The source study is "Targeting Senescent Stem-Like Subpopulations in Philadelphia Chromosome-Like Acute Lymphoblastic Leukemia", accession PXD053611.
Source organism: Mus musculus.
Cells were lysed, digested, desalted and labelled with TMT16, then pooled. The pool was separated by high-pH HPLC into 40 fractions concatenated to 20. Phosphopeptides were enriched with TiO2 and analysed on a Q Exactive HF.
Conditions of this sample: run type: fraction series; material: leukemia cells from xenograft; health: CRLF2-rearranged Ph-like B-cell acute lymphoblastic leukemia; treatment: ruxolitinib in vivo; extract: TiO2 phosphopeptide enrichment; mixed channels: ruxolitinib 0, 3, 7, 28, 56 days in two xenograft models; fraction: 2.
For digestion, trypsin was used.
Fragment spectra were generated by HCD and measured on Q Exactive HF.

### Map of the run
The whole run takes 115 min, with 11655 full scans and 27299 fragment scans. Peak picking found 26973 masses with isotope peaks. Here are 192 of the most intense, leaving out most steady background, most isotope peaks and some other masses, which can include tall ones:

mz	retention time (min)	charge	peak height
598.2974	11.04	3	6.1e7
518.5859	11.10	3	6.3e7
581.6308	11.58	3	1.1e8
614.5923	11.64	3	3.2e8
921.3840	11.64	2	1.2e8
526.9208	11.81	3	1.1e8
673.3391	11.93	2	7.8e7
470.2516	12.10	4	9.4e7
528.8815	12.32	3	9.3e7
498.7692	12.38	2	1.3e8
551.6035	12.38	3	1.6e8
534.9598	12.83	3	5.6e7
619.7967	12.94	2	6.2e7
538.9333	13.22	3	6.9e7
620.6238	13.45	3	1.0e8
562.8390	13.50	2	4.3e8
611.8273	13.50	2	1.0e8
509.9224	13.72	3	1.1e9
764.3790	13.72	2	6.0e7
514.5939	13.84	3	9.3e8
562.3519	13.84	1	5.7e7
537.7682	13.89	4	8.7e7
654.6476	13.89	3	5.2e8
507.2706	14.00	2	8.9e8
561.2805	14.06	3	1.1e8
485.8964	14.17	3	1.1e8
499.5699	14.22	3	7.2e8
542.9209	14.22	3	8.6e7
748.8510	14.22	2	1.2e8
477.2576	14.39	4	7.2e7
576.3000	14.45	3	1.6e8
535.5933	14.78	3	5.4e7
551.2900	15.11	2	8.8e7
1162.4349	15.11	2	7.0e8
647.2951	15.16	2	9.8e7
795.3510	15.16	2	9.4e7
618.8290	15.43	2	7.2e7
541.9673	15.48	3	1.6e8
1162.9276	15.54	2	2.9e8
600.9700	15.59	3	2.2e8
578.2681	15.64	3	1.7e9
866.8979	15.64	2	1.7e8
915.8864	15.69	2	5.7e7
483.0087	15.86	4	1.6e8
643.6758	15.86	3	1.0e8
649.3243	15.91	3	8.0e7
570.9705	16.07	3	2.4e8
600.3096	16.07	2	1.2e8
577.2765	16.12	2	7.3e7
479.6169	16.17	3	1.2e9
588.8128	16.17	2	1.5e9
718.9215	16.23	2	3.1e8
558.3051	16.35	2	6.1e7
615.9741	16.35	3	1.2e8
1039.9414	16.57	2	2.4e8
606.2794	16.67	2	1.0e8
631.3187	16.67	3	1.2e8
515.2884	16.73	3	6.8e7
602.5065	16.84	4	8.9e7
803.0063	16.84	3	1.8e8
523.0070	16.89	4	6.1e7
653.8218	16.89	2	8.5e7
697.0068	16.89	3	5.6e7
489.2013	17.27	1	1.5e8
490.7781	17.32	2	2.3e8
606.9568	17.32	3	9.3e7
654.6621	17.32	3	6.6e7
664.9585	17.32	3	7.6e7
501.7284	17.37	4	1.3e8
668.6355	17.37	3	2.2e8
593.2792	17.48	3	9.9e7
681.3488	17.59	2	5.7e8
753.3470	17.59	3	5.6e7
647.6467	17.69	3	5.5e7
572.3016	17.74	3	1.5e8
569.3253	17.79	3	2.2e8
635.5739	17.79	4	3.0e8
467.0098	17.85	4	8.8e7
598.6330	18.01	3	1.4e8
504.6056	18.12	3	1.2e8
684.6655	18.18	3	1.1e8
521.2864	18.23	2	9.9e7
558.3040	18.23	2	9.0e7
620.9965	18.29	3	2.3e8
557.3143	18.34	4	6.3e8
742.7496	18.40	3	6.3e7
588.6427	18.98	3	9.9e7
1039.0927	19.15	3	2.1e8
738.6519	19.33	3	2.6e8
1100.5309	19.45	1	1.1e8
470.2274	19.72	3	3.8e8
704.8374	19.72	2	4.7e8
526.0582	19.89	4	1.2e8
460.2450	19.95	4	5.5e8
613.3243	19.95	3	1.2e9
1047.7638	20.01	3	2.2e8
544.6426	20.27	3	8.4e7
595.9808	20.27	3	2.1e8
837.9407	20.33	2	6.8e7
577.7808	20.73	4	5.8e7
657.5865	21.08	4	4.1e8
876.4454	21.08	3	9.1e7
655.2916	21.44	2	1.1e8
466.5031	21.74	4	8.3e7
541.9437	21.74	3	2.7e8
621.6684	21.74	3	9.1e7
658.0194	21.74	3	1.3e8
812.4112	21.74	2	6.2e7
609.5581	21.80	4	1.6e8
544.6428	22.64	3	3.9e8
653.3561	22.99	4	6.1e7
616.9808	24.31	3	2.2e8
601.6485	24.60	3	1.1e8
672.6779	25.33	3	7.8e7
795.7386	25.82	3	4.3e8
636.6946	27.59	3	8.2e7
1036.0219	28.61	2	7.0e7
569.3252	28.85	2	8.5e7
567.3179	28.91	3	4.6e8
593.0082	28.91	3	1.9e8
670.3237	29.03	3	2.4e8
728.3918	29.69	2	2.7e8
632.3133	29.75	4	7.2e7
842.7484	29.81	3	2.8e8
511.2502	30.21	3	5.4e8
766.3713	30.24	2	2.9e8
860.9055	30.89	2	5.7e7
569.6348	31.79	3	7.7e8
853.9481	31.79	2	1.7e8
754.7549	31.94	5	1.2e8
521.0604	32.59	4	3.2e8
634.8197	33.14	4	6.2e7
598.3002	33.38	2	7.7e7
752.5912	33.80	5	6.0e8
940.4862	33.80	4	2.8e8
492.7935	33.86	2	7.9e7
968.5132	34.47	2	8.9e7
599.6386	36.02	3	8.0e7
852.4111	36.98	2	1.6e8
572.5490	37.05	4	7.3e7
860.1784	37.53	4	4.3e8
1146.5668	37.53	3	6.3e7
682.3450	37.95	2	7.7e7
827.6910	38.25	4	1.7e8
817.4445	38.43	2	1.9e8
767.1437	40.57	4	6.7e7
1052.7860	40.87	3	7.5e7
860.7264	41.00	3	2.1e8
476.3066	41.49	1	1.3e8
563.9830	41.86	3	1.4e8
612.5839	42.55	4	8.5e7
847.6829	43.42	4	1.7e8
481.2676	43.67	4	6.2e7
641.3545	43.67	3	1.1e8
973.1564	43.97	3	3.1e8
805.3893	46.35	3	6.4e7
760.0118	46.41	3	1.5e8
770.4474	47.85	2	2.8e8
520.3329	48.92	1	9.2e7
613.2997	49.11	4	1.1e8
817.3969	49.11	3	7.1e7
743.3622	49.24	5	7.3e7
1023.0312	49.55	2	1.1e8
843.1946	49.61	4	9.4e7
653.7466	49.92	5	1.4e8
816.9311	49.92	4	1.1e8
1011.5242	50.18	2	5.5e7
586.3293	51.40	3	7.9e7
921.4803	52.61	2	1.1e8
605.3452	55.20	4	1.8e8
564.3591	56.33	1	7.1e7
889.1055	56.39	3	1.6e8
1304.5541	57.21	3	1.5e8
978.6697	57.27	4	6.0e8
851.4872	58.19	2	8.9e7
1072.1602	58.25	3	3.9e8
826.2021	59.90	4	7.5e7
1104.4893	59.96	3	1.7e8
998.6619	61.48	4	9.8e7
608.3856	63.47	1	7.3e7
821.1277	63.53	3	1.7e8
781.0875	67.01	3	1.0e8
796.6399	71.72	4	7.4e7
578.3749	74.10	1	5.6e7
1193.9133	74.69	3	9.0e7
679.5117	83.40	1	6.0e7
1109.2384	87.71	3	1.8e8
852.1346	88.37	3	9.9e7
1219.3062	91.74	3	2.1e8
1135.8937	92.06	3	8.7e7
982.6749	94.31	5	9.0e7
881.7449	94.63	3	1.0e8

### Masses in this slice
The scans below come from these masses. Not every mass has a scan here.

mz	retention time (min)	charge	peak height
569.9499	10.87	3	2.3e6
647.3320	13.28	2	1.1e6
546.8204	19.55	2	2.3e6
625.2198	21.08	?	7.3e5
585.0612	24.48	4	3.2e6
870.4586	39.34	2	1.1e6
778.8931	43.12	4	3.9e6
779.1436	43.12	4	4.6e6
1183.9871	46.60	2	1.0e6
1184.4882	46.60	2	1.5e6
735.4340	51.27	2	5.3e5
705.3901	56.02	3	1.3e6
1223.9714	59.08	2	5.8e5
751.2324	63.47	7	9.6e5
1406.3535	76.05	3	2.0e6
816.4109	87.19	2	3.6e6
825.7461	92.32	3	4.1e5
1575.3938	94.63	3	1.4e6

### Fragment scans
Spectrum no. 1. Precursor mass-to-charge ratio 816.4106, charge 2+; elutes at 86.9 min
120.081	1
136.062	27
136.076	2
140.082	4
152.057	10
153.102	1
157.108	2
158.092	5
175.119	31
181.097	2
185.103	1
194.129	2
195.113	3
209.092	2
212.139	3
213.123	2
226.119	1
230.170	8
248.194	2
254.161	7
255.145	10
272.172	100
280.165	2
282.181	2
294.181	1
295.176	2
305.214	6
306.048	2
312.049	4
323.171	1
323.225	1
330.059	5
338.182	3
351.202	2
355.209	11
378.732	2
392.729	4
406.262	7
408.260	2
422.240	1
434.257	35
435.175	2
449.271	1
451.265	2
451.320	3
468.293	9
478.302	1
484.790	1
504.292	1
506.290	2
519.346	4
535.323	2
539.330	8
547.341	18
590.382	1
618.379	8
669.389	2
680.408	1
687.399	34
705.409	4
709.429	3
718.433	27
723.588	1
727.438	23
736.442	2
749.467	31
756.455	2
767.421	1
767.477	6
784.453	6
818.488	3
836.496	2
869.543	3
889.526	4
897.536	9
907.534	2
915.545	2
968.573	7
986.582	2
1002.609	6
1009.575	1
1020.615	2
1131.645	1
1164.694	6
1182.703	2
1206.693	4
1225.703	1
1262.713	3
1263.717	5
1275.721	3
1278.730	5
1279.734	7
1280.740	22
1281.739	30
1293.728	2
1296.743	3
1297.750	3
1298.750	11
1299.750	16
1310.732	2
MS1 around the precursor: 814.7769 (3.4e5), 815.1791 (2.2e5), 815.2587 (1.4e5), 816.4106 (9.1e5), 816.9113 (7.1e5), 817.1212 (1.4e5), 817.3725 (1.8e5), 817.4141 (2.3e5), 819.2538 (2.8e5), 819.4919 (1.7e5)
Matched peaks: 175.119 -> y1 +R, 272.172 -> y2 +P, 434.257 -> b1 +[+304.2071]-E, 547.341 -> b2 +L, 618.379 -> b3 +A, 157.108 -> y1-H2O, 158.092 -> y1-NH3, 254.161 -> y2-H2O, 255.145 -> y2-NH3, 355.209 -> y3-H3PO4, 435.175 -> y3-H2O, 468.293 -> y4-H3PO4, 539.330 -> y5-H3PO4, 749.467 -> y7-H3PO4, 687.399 -> b4-H3PO4, 784.453 -> b5-H3PO4, 897.536 -> b6-H3PO4, 968.573 -> b7-H3PO4, 406.262 -> a1, 519.346 -> a2, 590.382 -> a3, 767.421 -> precursor-H3PO4 2+, 282.181 -> int PLA, 305.214 -> cleaved tag
Proposed peptide: [+304.2071]-ELAS[+79.9663]PLALT[+79.9663]PR - 99%

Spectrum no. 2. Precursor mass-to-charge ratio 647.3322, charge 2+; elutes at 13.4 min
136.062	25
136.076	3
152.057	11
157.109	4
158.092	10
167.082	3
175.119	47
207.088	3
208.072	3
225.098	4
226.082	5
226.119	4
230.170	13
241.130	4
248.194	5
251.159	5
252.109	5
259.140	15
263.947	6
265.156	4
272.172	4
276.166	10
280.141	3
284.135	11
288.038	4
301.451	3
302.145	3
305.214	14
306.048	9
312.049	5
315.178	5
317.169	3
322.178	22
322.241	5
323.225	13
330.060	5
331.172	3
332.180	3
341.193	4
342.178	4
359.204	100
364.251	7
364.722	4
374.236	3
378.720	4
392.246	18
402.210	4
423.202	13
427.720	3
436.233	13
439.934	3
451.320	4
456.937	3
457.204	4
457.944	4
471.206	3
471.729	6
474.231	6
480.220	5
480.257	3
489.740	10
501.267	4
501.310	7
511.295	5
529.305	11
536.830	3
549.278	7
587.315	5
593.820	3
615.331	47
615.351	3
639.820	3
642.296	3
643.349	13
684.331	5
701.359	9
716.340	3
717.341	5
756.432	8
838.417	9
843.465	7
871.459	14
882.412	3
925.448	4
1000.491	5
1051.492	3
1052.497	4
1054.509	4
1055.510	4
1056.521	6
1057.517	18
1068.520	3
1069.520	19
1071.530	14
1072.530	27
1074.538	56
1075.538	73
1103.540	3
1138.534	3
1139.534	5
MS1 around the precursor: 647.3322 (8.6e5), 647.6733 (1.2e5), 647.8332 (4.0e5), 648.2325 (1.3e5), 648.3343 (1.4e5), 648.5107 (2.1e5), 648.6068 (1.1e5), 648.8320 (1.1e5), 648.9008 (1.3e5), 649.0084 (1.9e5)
Matched peaks: 175.119 -> y1 +R, 276.166 -> y2 +T, 423.202 -> y3 +M[+15.9949], 392.246 -> b1 +[+304.2071]-S, 529.305 -> b2 +H, 643.349 -> b3 +N, 756.432 -> b4 +L, 378.720 -> b4 2+, 871.459 -> b5 +D, 436.233 -> b5 2+, 157.109 -> y1-H2O, 158.092 -> y1-NH3, 259.140 -> y2-NH3, 359.204 -> y3-CH4SO, 474.231 -> y4-CH4SO, 587.315 -> y5-CH4SO, 701.359 -> y6-CH4SO, 838.417 -> y7-CH4SO, 511.295 -> b2-H2O, 427.720 -> b5-NH3 2+, 1000.491 -> b6-H2O, 364.251 -> a1, 501.310 -> a2, 615.351 -> a3, 843.465 -> a5, 615.331 -> precursor-CH4SO 2+, 480.220 -> int HNLD, 305.214 -> cleaved tag
Proposed peptide: [+304.2071]-SHNLDM[+15.9949]TR - 99%

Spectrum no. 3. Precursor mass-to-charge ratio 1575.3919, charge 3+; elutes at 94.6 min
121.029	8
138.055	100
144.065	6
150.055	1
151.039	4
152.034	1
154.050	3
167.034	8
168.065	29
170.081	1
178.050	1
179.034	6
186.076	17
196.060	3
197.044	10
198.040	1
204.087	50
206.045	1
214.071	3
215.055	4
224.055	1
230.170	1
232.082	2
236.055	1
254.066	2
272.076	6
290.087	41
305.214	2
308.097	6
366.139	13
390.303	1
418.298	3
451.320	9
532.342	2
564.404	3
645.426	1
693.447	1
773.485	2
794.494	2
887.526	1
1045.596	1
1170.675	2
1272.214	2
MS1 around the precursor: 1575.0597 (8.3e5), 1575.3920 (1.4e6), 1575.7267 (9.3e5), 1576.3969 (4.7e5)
Matched peaks: none made
Proposed peptide: no peptide assigned

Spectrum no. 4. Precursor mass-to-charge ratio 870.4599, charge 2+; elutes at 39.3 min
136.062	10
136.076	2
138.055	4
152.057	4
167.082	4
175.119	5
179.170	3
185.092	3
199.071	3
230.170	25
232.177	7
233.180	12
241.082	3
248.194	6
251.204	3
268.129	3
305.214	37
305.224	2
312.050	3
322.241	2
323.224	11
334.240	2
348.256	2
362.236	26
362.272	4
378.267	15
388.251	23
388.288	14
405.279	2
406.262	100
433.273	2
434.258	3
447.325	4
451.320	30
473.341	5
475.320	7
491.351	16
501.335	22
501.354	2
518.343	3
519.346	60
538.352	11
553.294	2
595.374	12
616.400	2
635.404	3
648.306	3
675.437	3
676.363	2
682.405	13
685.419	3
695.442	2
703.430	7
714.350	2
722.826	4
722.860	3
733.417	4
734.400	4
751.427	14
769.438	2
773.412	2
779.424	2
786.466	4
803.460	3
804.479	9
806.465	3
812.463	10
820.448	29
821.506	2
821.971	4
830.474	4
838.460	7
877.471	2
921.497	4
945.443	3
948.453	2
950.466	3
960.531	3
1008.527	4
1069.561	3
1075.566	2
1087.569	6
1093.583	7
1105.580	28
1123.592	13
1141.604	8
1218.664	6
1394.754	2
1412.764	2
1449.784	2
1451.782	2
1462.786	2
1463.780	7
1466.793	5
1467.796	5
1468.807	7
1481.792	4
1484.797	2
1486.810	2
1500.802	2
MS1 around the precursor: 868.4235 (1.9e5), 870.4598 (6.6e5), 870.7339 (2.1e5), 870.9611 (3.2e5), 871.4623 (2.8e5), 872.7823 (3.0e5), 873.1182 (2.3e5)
Matched peaks: 451.320 -> y1 +K[+304.2071], 538.352 -> y2 +S, 595.374 -> y3 +G, 682.405 -> y4 +S, 769.438 -> y5 +S, 406.262 -> b1 +[+304.2071]-T, 519.346 -> b2 +L, 616.400 -> b3 +P, 703.430 -> b4 +S, 804.479 -> b5 +T, 751.427 -> y5-H2O, 838.460 -> y6-H3PO4, 1123.592 -> y9-H3PO4, 501.335 -> b2-H2O, 685.419 -> b4-H2O, 786.466 -> b5-H2O, 960.531 -> b7-H3PO4, 378.267 -> a1, 491.351 -> a2, 675.437 -> a4, 167.082 -> int PS-H2O, 185.092 -> int PS, 305.214 -> cleaved tag
Proposed peptide: [+304.2071]-TLPSTS[+79.9663]SSGSK[+304.2071] - 65%; else [+304.2071]-TLPSTSS[+79.9663]SGSK[+304.2071] - 30%

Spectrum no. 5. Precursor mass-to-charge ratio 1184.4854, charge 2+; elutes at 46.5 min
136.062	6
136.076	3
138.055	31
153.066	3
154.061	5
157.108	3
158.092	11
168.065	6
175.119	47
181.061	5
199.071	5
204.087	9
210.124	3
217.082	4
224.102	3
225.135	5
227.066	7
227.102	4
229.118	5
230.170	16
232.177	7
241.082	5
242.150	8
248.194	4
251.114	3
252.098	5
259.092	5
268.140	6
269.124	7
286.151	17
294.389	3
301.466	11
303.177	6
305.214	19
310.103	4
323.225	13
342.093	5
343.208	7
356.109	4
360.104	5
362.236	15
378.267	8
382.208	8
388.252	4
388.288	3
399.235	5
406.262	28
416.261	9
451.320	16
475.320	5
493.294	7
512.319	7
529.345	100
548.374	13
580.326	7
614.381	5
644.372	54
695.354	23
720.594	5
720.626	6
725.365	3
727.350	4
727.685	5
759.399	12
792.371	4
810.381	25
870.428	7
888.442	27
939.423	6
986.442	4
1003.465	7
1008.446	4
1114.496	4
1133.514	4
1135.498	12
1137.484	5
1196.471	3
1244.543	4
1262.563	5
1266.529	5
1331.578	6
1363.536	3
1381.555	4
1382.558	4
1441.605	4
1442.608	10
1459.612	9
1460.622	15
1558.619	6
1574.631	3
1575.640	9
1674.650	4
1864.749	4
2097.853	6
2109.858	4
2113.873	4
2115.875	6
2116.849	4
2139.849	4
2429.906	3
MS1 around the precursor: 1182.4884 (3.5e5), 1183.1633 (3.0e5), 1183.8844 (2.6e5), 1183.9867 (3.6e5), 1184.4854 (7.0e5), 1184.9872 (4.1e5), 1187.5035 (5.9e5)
Matched peaks: 175.119 -> y1 +R, 303.177 -> y2 +Q, 416.261 -> y3 +L, 529.345 -> y4 +L, 644.372 -> y5 +D, 759.399 -> y6 +D, 888.442 -> y7 +E, 1003.465 -> y8 +D, 406.262 -> b1 +[+304.2071]-T, 493.294 -> b2 +S, 580.326 -> b3 +S, 695.354 -> b4 +D, 810.381 -> b5 +D, 939.423 -> b6 +E, 157.108 -> y1-H2O, 158.092 -> y1-NH3, 286.151 -> y2-NH3, 399.235 -> y3-NH3, 512.319 -> y4-NH3, 870.428 -> y7-H2O, 986.442 -> y8-NH3, 1114.496 -> y9-H2O, 1459.612 -> y12-H3PO4, 792.371 -> b5-H2O, 1008.446 -> b7-H3PO4, 1137.484 -> b8-H3PO4, 1266.529 -> b9-H3PO4, 1381.555 -> b10-H3PO4, 378.267 -> a1, 229.118 -> int DL, 241.082 -> int EE-H2O, 242.150 -> int LQ, 259.092 -> int EE, 342.093 -> int DDE-H2O, 360.104 -> int DDE, 305.214 -> cleaved tag, 1382.558 -> b10-H3PO4 isotope, 1460.622 -> y12-H3PO4 isotope
Proposed peptide: [+304.2071]-TSSDDES[+79.9663]EEDEDDLLQR isolated at M+1 - 99%

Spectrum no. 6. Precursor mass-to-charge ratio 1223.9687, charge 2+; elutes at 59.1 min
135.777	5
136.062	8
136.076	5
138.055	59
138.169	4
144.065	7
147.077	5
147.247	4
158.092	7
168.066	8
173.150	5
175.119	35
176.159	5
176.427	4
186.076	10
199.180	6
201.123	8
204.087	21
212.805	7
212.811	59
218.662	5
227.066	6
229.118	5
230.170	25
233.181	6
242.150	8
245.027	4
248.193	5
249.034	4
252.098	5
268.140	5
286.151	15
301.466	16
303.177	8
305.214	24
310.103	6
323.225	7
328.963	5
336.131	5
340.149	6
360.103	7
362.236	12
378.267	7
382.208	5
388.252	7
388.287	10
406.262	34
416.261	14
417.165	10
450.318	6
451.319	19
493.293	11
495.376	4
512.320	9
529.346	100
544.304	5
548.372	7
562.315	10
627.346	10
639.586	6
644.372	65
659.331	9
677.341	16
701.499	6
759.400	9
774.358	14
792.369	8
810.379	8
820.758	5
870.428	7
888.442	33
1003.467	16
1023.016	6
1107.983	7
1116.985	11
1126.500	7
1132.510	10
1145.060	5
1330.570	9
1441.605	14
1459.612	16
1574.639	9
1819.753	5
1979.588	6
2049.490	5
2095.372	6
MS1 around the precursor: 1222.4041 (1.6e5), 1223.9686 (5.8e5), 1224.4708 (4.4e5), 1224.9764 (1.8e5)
Matched peaks: 175.119 -> y1 +R, 303.177 -> y2 +Q, 416.261 -> y3 +L, 529.346 -> y4 +L, 644.372 -> y5 +D, 759.400 -> y6 +D, 888.442 -> y7 +E, 1003.467 -> y8 +D, 1132.510 -> y9 +E, 406.262 -> b1 +[+304.2071]-T, 493.293 -> b2 +S, 158.092 -> y1-NH3, 286.151 -> y2-NH3, 512.320 -> y4-NH3, 627.346 -> y5-NH3, 870.428 -> y7-H2O, 1330.570 -> y11-H3PO4, 1459.612 -> y12-H3PO4, 1574.639 -> y13-H3PO4, 562.315 -> b3-H3PO4, 677.341 -> b4-H3PO4, 792.369 -> b5-H3PO4, 378.267 -> a1, 201.123 -> int DL-CO, 229.118 -> int DL, 242.150 -> int LQ, 360.103 -> int DDE, 305.214 -> cleaved tag
Proposed peptide: [+304.2071]-TSS[+79.9663]DDES[+79.9663]EEDEDDLLQR - 95%

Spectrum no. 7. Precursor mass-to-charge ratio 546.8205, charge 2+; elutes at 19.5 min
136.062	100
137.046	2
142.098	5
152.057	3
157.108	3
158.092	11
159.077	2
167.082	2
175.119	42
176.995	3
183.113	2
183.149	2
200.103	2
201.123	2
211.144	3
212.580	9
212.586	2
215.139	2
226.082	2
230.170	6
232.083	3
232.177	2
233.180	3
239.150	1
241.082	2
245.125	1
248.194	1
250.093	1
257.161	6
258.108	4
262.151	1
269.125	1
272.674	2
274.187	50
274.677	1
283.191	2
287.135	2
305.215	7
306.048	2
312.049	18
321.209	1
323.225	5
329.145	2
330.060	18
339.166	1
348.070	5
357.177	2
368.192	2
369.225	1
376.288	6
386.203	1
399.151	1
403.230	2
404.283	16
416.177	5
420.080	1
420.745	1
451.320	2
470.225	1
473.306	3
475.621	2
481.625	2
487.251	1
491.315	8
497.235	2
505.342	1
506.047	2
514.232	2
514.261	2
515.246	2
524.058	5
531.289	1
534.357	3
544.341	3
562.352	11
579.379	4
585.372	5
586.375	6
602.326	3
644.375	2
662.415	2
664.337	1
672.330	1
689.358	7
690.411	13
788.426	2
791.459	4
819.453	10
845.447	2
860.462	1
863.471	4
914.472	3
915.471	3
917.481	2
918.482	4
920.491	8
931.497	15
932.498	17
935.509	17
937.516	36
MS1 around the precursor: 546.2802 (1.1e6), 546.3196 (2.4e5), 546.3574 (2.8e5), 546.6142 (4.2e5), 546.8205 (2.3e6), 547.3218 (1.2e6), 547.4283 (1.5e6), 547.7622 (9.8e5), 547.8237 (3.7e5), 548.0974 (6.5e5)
Matched peaks: 175.119 -> y1 +R, 274.187 -> y2 +V, 403.230 -> y3 +E, 531.289 -> y4 +Q, 602.326 -> y5 +A, 689.358 -> y6 +S, 404.283 -> b1 +[+304.2071]-V, 491.315 -> b2 +S, 562.352 -> b3 +A, 690.411 -> b4 +Q, 819.453 -> b5 +E, 157.108 -> y1-H2O, 158.092 -> y1-NH3, 257.161 -> y2-NH3, 386.203 -> y3-NH3, 514.261 -> y4-NH3, 672.330 -> y6-NH3, 473.306 -> b2-H2O, 544.341 -> b3-H2O, 376.288 -> a1, 534.357 -> a3, 662.415 -> a4, 791.459 -> a5, 269.125 -> int SAQ-H2O, 287.135 -> int SAQ, 329.145 -> int AQE, 339.166 -> int QEV-H2O, 357.177 -> int QEV, 416.177 -> int SAQE, 305.215 -> cleaved tag
Proposed peptide: [+304.2071]-VSAQEVR - 99%

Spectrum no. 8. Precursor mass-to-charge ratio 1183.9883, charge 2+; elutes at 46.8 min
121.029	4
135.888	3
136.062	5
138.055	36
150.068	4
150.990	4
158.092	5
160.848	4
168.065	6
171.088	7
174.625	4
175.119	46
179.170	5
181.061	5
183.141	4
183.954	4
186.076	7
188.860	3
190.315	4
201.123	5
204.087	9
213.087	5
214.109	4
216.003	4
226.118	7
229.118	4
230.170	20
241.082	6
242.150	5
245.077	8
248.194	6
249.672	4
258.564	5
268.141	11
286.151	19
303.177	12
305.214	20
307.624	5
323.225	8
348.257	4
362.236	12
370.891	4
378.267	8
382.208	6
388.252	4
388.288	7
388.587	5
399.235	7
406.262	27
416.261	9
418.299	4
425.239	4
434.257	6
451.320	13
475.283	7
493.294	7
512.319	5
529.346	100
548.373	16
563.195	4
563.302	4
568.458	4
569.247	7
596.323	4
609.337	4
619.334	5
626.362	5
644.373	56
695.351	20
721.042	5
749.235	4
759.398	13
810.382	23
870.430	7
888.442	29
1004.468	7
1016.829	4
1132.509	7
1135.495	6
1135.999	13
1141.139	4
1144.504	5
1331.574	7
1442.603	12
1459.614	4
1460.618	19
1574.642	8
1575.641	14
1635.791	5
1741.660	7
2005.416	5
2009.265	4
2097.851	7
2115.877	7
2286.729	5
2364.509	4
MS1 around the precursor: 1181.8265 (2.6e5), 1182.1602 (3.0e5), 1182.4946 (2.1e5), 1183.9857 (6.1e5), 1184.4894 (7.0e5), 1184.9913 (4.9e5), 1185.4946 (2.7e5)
Relative to scan 6, this peptide measures about 79.96 Da lighter. Shared peaks include that scan's y1, y2, y3, y4, y5, y6, y7 and y9.
Matched peaks: 175.119 -> y1 +R, 303.177 -> y2 +Q, 416.261 -> y3 +L, 529.346 -> y4 +L, 644.373 -> y5 +D, 759.398 -> y6 +D, 888.442 -> y7 +E, 1132.509 -> y9 +ED, 406.262 -> b1 +[+304.2071]-T, 493.294 -> b2 +S, 695.351 -> b4 +SD, 810.382 -> b5 +D, 158.092 -> y1-NH3, 286.151 -> y2-NH3, 399.235 -> y3-NH3, 512.319 -> y4-NH3, 626.362 -> y5-H2O, 870.430 -> y7-H2O, 1459.614 -> y12-H3PO4, 1574.642 -> y13-H3PO4, 475.283 -> b2-H2O, 378.267 -> a1, 201.123 -> int DL-CO, 229.118 -> int DL, 242.150 -> int LQ, 245.077 -> int DE, 305.214 -> cleaved tag, 1575.641 -> y13-H3PO4 isotope
Proposed peptide: [+304.2071]-TSSDDES[+79.9663]EEDEDDLLQR - 99%

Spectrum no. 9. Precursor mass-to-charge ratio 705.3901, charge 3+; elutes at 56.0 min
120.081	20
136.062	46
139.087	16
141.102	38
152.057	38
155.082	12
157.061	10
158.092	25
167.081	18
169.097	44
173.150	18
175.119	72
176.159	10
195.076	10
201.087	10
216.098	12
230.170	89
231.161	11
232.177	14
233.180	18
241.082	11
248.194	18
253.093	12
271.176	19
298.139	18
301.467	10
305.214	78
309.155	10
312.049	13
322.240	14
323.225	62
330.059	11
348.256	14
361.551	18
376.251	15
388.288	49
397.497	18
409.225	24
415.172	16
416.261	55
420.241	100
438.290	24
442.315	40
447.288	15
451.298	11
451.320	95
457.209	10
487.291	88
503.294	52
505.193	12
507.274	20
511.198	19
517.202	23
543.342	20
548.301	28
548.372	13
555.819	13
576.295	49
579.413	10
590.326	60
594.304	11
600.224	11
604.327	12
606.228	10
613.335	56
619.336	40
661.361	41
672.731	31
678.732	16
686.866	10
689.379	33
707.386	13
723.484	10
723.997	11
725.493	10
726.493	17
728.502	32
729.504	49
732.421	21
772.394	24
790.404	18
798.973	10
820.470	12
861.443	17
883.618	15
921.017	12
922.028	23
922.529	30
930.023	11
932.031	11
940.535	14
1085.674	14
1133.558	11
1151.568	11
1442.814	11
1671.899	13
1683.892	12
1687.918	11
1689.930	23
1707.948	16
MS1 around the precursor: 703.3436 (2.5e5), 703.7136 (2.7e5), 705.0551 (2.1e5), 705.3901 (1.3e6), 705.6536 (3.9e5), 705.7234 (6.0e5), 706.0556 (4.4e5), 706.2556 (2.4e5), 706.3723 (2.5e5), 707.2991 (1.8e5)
Matched peaks: 451.320 -> y1 +K[+304.2071], 883.618 -> y2 +K[+304.2071], 442.315 -> y2 2+, 420.241 -> b1 +[+304.2071]-D, 507.274 -> b2 +S, 594.304 -> b3 +S, 707.386 -> b4 +L, 820.470 -> b5 +L, 798.973 -> y9-H3PO4 2+, 576.295 -> b3-H2O, 689.379 -> b4-H2O, 1133.558 -> b8-H3PO4, 672.731 -> precursor-H3PO4 3+, 305.214 -> cleaved tag
Proposed peptide: [+304.2071]-DSSLLES[+79.9663]DK[+304.2071]K[+304.2071] - 95%

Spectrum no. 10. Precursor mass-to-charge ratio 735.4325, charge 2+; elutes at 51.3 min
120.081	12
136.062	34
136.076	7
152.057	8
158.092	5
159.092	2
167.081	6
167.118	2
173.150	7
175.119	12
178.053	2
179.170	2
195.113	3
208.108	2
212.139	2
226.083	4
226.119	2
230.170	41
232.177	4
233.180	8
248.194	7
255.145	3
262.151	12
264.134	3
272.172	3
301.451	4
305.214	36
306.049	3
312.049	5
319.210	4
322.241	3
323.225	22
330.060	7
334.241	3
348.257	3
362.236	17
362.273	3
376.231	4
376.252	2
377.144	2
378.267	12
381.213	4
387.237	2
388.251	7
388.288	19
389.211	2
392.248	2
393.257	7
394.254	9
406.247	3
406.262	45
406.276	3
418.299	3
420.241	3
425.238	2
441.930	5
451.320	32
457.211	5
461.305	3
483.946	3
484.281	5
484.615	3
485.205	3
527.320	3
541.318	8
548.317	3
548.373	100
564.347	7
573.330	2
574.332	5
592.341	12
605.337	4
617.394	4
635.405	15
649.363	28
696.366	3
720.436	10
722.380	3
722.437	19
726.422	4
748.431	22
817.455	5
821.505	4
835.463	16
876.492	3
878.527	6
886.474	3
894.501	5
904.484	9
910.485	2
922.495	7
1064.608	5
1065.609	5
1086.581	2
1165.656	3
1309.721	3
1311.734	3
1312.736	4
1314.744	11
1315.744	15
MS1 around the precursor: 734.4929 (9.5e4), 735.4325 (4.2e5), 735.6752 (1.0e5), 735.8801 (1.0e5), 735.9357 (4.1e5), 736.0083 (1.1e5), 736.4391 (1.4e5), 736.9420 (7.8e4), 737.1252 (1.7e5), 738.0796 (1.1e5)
Matched peaks: 451.320 -> y1 +K[+304.2071], 548.373 -> y2 +P, 635.405 -> y3 +S, 722.437 -> y4 +S, 821.505 -> y5 +V, 878.527 -> y6 +G, 1064.608 -> y7 +W, 406.262 -> b1 +[+304.2071]-T, 592.341 -> b2 +W, 649.363 -> b3 +G, 748.431 -> b4 +V, 835.463 -> b5 +S, 922.495 -> b6 +S, 617.394 -> y3-H2O, 574.332 -> b2-H2O, 817.455 -> b5-H2O, 904.484 -> b6-H2O, 378.267 -> a1, 564.347 -> a2, 720.436 -> a4, 894.501 -> a6, 726.422 -> precursor-H2O 2+, 159.092 -> imm W, 305.214 -> cleaved tag, 1065.609 -> y7 isotope
Proposed peptide: [+304.2071]-TWGVSSPK[+304.2071] - 99%

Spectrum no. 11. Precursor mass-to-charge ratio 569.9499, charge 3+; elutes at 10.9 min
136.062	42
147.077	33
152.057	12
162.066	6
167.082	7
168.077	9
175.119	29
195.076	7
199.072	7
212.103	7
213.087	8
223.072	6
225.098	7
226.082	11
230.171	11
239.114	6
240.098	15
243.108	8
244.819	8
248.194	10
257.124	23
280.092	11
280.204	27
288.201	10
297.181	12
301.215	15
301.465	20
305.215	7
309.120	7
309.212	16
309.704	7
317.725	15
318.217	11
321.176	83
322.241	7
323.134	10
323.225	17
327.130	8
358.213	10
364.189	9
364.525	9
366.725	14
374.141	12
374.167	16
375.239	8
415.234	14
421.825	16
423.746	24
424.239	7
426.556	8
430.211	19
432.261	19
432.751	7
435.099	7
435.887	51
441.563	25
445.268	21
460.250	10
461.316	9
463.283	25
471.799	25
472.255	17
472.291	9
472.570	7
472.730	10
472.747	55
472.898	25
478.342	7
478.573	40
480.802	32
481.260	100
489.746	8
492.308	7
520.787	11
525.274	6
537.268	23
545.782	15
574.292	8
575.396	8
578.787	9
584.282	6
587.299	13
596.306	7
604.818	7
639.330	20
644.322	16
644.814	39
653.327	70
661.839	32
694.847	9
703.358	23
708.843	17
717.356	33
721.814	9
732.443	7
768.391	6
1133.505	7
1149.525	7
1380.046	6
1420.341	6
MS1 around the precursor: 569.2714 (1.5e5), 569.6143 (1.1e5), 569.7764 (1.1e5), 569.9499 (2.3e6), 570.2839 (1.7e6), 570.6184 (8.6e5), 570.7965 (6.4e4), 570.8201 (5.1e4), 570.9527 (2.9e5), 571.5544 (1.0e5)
Matched peaks: 147.077 -> y2 +GA, 461.316 -> b1 +[+304.2071]-R, 309.212 -> b2 2+ +R, 732.443 -> b3 +D, 366.725 -> b3 2+, 423.746 -> b4 2+ +N, 481.260 -> b5 2+ +D, 545.782 -> b6 2+ +E, 596.306 -> b7 2+ +T, 653.327 -> b8 2+ +N, 717.356 -> b9 2+ +Q, 257.124 -> y3-H2O, 358.213 -> b3-NH3 2+, 415.234 -> b4-NH3 2+, 472.255 -> b5-H2O 2+, 472.747 -> b5-NH3 2+, 537.268 -> b6-NH3 2+, 587.299 -> b7-H2O 2+, 644.322 -> b8-H2O 2+, 644.814 -> b8-NH3 2+, 708.843 -> b9-NH3 2+, 305.215 -> cleaved tag
Proposed peptide: [+304.2071]-RRDNDETNQQGA - 99%

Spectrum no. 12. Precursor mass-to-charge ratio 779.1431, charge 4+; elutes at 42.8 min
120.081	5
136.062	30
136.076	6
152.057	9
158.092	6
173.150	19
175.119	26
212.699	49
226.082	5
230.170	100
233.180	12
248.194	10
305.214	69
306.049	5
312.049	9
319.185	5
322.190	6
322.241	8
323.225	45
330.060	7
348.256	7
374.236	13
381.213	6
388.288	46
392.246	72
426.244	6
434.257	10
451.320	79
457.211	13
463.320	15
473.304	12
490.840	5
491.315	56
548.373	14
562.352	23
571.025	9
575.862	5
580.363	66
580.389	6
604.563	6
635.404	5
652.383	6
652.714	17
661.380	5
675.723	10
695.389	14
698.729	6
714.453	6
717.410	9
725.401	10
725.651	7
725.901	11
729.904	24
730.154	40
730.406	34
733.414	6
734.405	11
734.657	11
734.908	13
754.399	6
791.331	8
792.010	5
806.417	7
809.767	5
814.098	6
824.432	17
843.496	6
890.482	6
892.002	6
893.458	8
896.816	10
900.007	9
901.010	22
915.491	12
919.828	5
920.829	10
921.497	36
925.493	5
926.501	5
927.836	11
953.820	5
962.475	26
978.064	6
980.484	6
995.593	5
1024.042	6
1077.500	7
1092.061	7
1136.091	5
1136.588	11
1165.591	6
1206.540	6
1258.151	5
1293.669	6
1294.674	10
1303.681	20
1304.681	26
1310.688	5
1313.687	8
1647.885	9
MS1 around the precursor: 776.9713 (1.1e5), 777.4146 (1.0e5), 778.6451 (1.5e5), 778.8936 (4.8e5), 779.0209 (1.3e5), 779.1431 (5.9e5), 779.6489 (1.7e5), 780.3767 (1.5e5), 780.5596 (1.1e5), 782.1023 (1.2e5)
Matched peaks: 451.320 -> y1 +K[+304.2071], 580.363 -> y2 +E, 695.389 -> y3 +D, 824.432 -> y4 +E, 392.246 -> b1 +[+304.2071]-S, 491.315 -> b2 +V, 717.410 -> b4 +PE, 571.025 -> b7 3+ +K[+304.2071]K[+304.2071]E, 978.064 -> b9 2+ +ED, 652.383 -> b9 3+, 562.352 -> y2-H2O, 806.417 -> y4-H2O, 893.458 -> y5-H3PO4, 473.304 -> b2-H2O, 463.320 -> a2, 754.399 -> precursor-H3PO4 4+, 305.214 -> cleaved tag, 652.714 -> b9 3+ isotope
Proposed peptide: [+304.2071]-SVPEK[+304.2071]K[+304.2071]EEDS[+79.9663]S[+79.9663]EDEK[+304.2071] isolated at M+1 - 99%

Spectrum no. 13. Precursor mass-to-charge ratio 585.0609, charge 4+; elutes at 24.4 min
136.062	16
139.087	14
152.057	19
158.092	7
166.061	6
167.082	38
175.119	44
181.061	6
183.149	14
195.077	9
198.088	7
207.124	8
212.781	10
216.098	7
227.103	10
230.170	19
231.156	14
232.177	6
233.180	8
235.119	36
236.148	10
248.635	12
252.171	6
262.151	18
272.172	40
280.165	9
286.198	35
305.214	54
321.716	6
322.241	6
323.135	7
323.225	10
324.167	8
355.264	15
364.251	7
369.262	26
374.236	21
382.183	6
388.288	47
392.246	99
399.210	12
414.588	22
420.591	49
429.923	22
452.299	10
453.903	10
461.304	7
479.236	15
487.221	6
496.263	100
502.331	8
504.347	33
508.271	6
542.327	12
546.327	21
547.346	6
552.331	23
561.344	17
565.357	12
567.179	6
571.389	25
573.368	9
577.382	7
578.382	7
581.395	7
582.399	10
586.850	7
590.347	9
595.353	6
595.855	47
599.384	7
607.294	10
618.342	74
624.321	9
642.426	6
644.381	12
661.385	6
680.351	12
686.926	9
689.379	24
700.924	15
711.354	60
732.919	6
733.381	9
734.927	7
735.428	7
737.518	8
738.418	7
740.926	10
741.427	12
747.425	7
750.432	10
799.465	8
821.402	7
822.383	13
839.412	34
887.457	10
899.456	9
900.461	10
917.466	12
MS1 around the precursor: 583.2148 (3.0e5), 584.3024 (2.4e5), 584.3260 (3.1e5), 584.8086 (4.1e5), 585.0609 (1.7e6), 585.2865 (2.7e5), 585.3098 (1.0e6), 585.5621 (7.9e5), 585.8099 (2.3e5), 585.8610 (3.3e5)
Matched peaks: 175.119 -> y1 +R, 262.151 -> y2 +S, 399.210 -> y3 +H, 496.263 -> y4 +P, 248.635 -> y4 2+, 624.321 -> y5 +Q, 711.354 -> y6 +S, 839.412 -> y7 +Q, 392.246 -> b1 +[+304.2071]-S, 618.342 -> b3 +PE, 689.379 -> b4 +A, 561.344 -> b5 2+ +K[+304.2071], 158.092 -> y1-NH3, 382.183 -> y3-NH3, 479.236 -> y4-NH3, 607.294 -> y5-NH3, 821.402 -> y7-H2O, 822.383 -> y7-NH3, 595.855 -> b6-H3PO4 2+, 644.381 -> b7-H3PO4 2+, 700.924 -> b8-H3PO4 2+, 364.251 -> a1, 461.304 -> a2, 590.347 -> a3, 661.385 -> a4, 198.088 -> int QS-H2O, 207.124 -> int PH-CO, 216.098 -> int QS, 227.103 -> int PE, 235.119 -> int PH, 504.347 -> int AK[+304.2071], 305.214 -> cleaved tag
Proposed peptide: [+304.2071]-SPEAK[+304.2071]S[+79.9663]PLQSQPHSR - 99%

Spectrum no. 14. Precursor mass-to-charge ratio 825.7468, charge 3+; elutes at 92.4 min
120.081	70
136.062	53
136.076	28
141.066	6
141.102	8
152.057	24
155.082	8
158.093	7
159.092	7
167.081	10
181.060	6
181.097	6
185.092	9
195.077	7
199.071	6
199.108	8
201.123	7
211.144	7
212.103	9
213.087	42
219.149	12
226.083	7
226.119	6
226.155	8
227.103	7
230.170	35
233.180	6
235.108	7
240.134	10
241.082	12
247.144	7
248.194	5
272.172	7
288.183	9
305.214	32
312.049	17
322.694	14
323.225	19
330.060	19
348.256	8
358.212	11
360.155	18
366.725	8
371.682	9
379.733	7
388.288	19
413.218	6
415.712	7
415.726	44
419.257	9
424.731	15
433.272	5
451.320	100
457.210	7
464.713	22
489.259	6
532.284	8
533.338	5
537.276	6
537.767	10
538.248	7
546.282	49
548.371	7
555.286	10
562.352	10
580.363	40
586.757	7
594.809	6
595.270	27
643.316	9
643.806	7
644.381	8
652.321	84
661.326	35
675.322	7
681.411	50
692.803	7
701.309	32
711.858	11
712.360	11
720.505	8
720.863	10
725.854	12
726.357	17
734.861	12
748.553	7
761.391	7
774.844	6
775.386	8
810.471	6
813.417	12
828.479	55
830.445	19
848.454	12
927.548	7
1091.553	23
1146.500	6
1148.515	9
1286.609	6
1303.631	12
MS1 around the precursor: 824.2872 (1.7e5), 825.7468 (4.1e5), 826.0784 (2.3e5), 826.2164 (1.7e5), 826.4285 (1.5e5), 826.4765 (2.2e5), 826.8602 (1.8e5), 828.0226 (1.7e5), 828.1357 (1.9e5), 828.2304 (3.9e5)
Matched peaks: 451.320 -> y1 +K[+304.2071], 580.363 -> y2 +E, 681.411 -> y3 +T, 828.479 -> y4 +F, 927.548 -> y5 +V, 419.257 -> b1 +[+304.2071]-N, 288.183 -> b2 2+ +R, 371.682 -> b3 2+ +S[+79.9663], 464.713 -> b5 2+ +AD, 538.248 -> b6 2+ +F, 595.270 -> b7 2+ +N, 701.309 -> b9 2+ +PD, 774.844 -> b10 2+ +F, 562.352 -> y2-H2O, 810.471 -> y4-H2O, 644.381 -> b3-H3PO4, 322.694 -> b3-H3PO4 2+, 358.212 -> b4-H3PO4 2+, 830.445 -> b5-H3PO4, 415.726 -> b5-H3PO4 2+, 489.259 -> b6-H3PO4 2+, 1091.553 -> b7-H3PO4, 546.282 -> b7-H3PO4 2+, 586.757 -> b7-NH3 2+, 594.809 -> b8-H3PO4 2+, 1303.631 -> b9-H3PO4, 652.321 -> b9-H3PO4 2+, 692.803 -> b9-NH3 2+, 725.854 -> b10-H3PO4 2+, 775.386 -> b11-H3PO4 2+, 185.092 -> int PD-CO, 212.103 -> int NP, 213.087 -> int PD, 219.149 -> int FV-CO, 247.144 -> int FV, 360.155 -> int PDF, 120.081 -> imm F, 305.214 -> cleaved tag, 726.357 -> b10-H3PO4 2+ isotope
Proposed peptide: [+304.2071]-NRS[+79.9663]ADFNPDFVFTEK[+304.2071] - 99%

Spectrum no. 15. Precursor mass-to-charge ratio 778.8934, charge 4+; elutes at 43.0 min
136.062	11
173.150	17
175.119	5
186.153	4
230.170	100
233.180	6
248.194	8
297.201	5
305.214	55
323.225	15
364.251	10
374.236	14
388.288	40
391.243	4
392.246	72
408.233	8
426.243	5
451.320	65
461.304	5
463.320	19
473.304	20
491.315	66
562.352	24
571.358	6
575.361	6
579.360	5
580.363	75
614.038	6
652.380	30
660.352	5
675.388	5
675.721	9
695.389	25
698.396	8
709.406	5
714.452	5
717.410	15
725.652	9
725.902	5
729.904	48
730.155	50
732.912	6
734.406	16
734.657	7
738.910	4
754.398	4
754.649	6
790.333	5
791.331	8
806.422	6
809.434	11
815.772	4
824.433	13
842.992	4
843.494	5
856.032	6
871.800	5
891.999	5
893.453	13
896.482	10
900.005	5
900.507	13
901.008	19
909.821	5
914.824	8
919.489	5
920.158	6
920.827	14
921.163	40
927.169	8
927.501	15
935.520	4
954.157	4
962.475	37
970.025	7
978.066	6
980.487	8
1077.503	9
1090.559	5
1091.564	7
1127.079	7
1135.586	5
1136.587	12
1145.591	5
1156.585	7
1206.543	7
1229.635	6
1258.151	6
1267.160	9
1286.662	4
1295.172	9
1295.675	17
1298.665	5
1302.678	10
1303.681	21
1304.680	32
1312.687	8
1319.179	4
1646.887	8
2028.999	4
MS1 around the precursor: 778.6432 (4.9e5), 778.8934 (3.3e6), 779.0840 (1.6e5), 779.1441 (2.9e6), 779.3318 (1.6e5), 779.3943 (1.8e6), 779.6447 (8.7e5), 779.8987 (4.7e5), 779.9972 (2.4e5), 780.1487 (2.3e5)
Matched peaks: 451.320 -> y1 +K[+304.2071], 580.363 -> y2 +E, 695.389 -> y3 +D, 824.433 -> y4 +E, 392.246 -> b1 +[+304.2071]-S, 491.315 -> b2 +V, 717.410 -> b4 +PE, 575.361 -> b5 2+ +K[+304.2071], 856.032 -> b7 2+ +K[+304.2071]E, 614.038 -> b8 3+ +E, 978.066 -> b9 2+ +D, 652.380 -> b9 3+, 562.352 -> y2-H2O, 806.422 -> y4-H2O, 893.453 -> y5-H3PO4, 473.304 -> b2-H2O, 364.251 -> a1, 463.320 -> a2, 754.398 -> precursor-H3PO4 4+, 305.214 -> cleaved tag, 754.649 -> precursor-H3PO4 4+ isotope
Proposed peptide: [+304.2071]-SVPEK[+304.2071]K[+304.2071]EEDS[+79.9663]S[+79.9663]EDEK[+304.2071] - 99%

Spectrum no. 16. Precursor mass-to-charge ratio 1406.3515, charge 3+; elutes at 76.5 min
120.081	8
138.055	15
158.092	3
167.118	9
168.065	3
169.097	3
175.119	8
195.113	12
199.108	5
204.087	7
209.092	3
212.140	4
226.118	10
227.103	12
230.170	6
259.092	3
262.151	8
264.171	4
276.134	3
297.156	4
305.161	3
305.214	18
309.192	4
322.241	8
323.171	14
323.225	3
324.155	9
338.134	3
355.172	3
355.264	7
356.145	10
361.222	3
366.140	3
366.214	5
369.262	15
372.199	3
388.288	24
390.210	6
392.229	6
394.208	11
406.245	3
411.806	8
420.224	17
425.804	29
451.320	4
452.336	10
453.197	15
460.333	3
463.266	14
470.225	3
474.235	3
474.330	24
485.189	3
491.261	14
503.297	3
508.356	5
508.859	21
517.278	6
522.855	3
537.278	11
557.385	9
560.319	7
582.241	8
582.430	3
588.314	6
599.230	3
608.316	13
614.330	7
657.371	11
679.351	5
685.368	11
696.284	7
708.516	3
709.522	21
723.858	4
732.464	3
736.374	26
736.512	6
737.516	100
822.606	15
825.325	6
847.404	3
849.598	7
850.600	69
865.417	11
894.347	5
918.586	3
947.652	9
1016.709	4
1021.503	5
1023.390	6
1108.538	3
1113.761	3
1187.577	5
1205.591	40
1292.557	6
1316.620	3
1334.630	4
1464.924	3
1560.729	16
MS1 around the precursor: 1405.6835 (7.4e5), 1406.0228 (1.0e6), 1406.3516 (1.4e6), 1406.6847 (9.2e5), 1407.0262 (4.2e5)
Matched peaks: none made
Proposed peptide: no confident match

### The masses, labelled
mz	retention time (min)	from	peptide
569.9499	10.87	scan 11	[+304.2071]-RRDNDETNQQGA
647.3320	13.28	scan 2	[+304.2071]-SHNLDM[+15.9949]TR
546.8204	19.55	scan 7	[+304.2071]-VSAQEVR
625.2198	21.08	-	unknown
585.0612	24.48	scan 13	[+304.2071]-SPEAK[+304.2071]S[+79.9663]PLQSQPHSR
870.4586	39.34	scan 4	[+304.2071]-TLPSTS[+79.9663]SSGSK[+304.2071] (site uncertain)
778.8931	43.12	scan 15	[+304.2071]-SVPEK[+304.2071]K[+304.2071]EEDS[+79.9663]S[+79.9663]EDEK[+304.2071]
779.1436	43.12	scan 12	[+304.2071]-SVPEK[+304.2071]K[+304.2071]EEDS[+79.9663]S[+79.9663]EDEK[+304.2071] isolated at M+1
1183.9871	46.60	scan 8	[+304.2071]-TSSDDES[+79.9663]EEDEDDLLQR
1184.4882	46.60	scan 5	[+304.2071]-TSSDDES[+79.9663]EEDEDDLLQR isolated at M+1
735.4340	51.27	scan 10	[+304.2071]-TWGVSSPK[+304.2071]
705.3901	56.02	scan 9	[+304.2071]-DSSLLES[+79.9663]DK[+304.2071]K[+304.2071]
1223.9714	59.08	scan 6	[+304.2071]-TSS[+79.9663]DDES[+79.9663]EEDEDDLLQR
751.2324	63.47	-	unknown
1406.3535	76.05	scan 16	unknown
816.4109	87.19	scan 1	[+304.2071]-ELAS[+79.9663]PLALT[+79.9663]PR
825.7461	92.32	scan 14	[+304.2071]-NRS[+79.9663]ADFNPDFVFTEK[+304.2071]
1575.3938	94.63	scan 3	unknown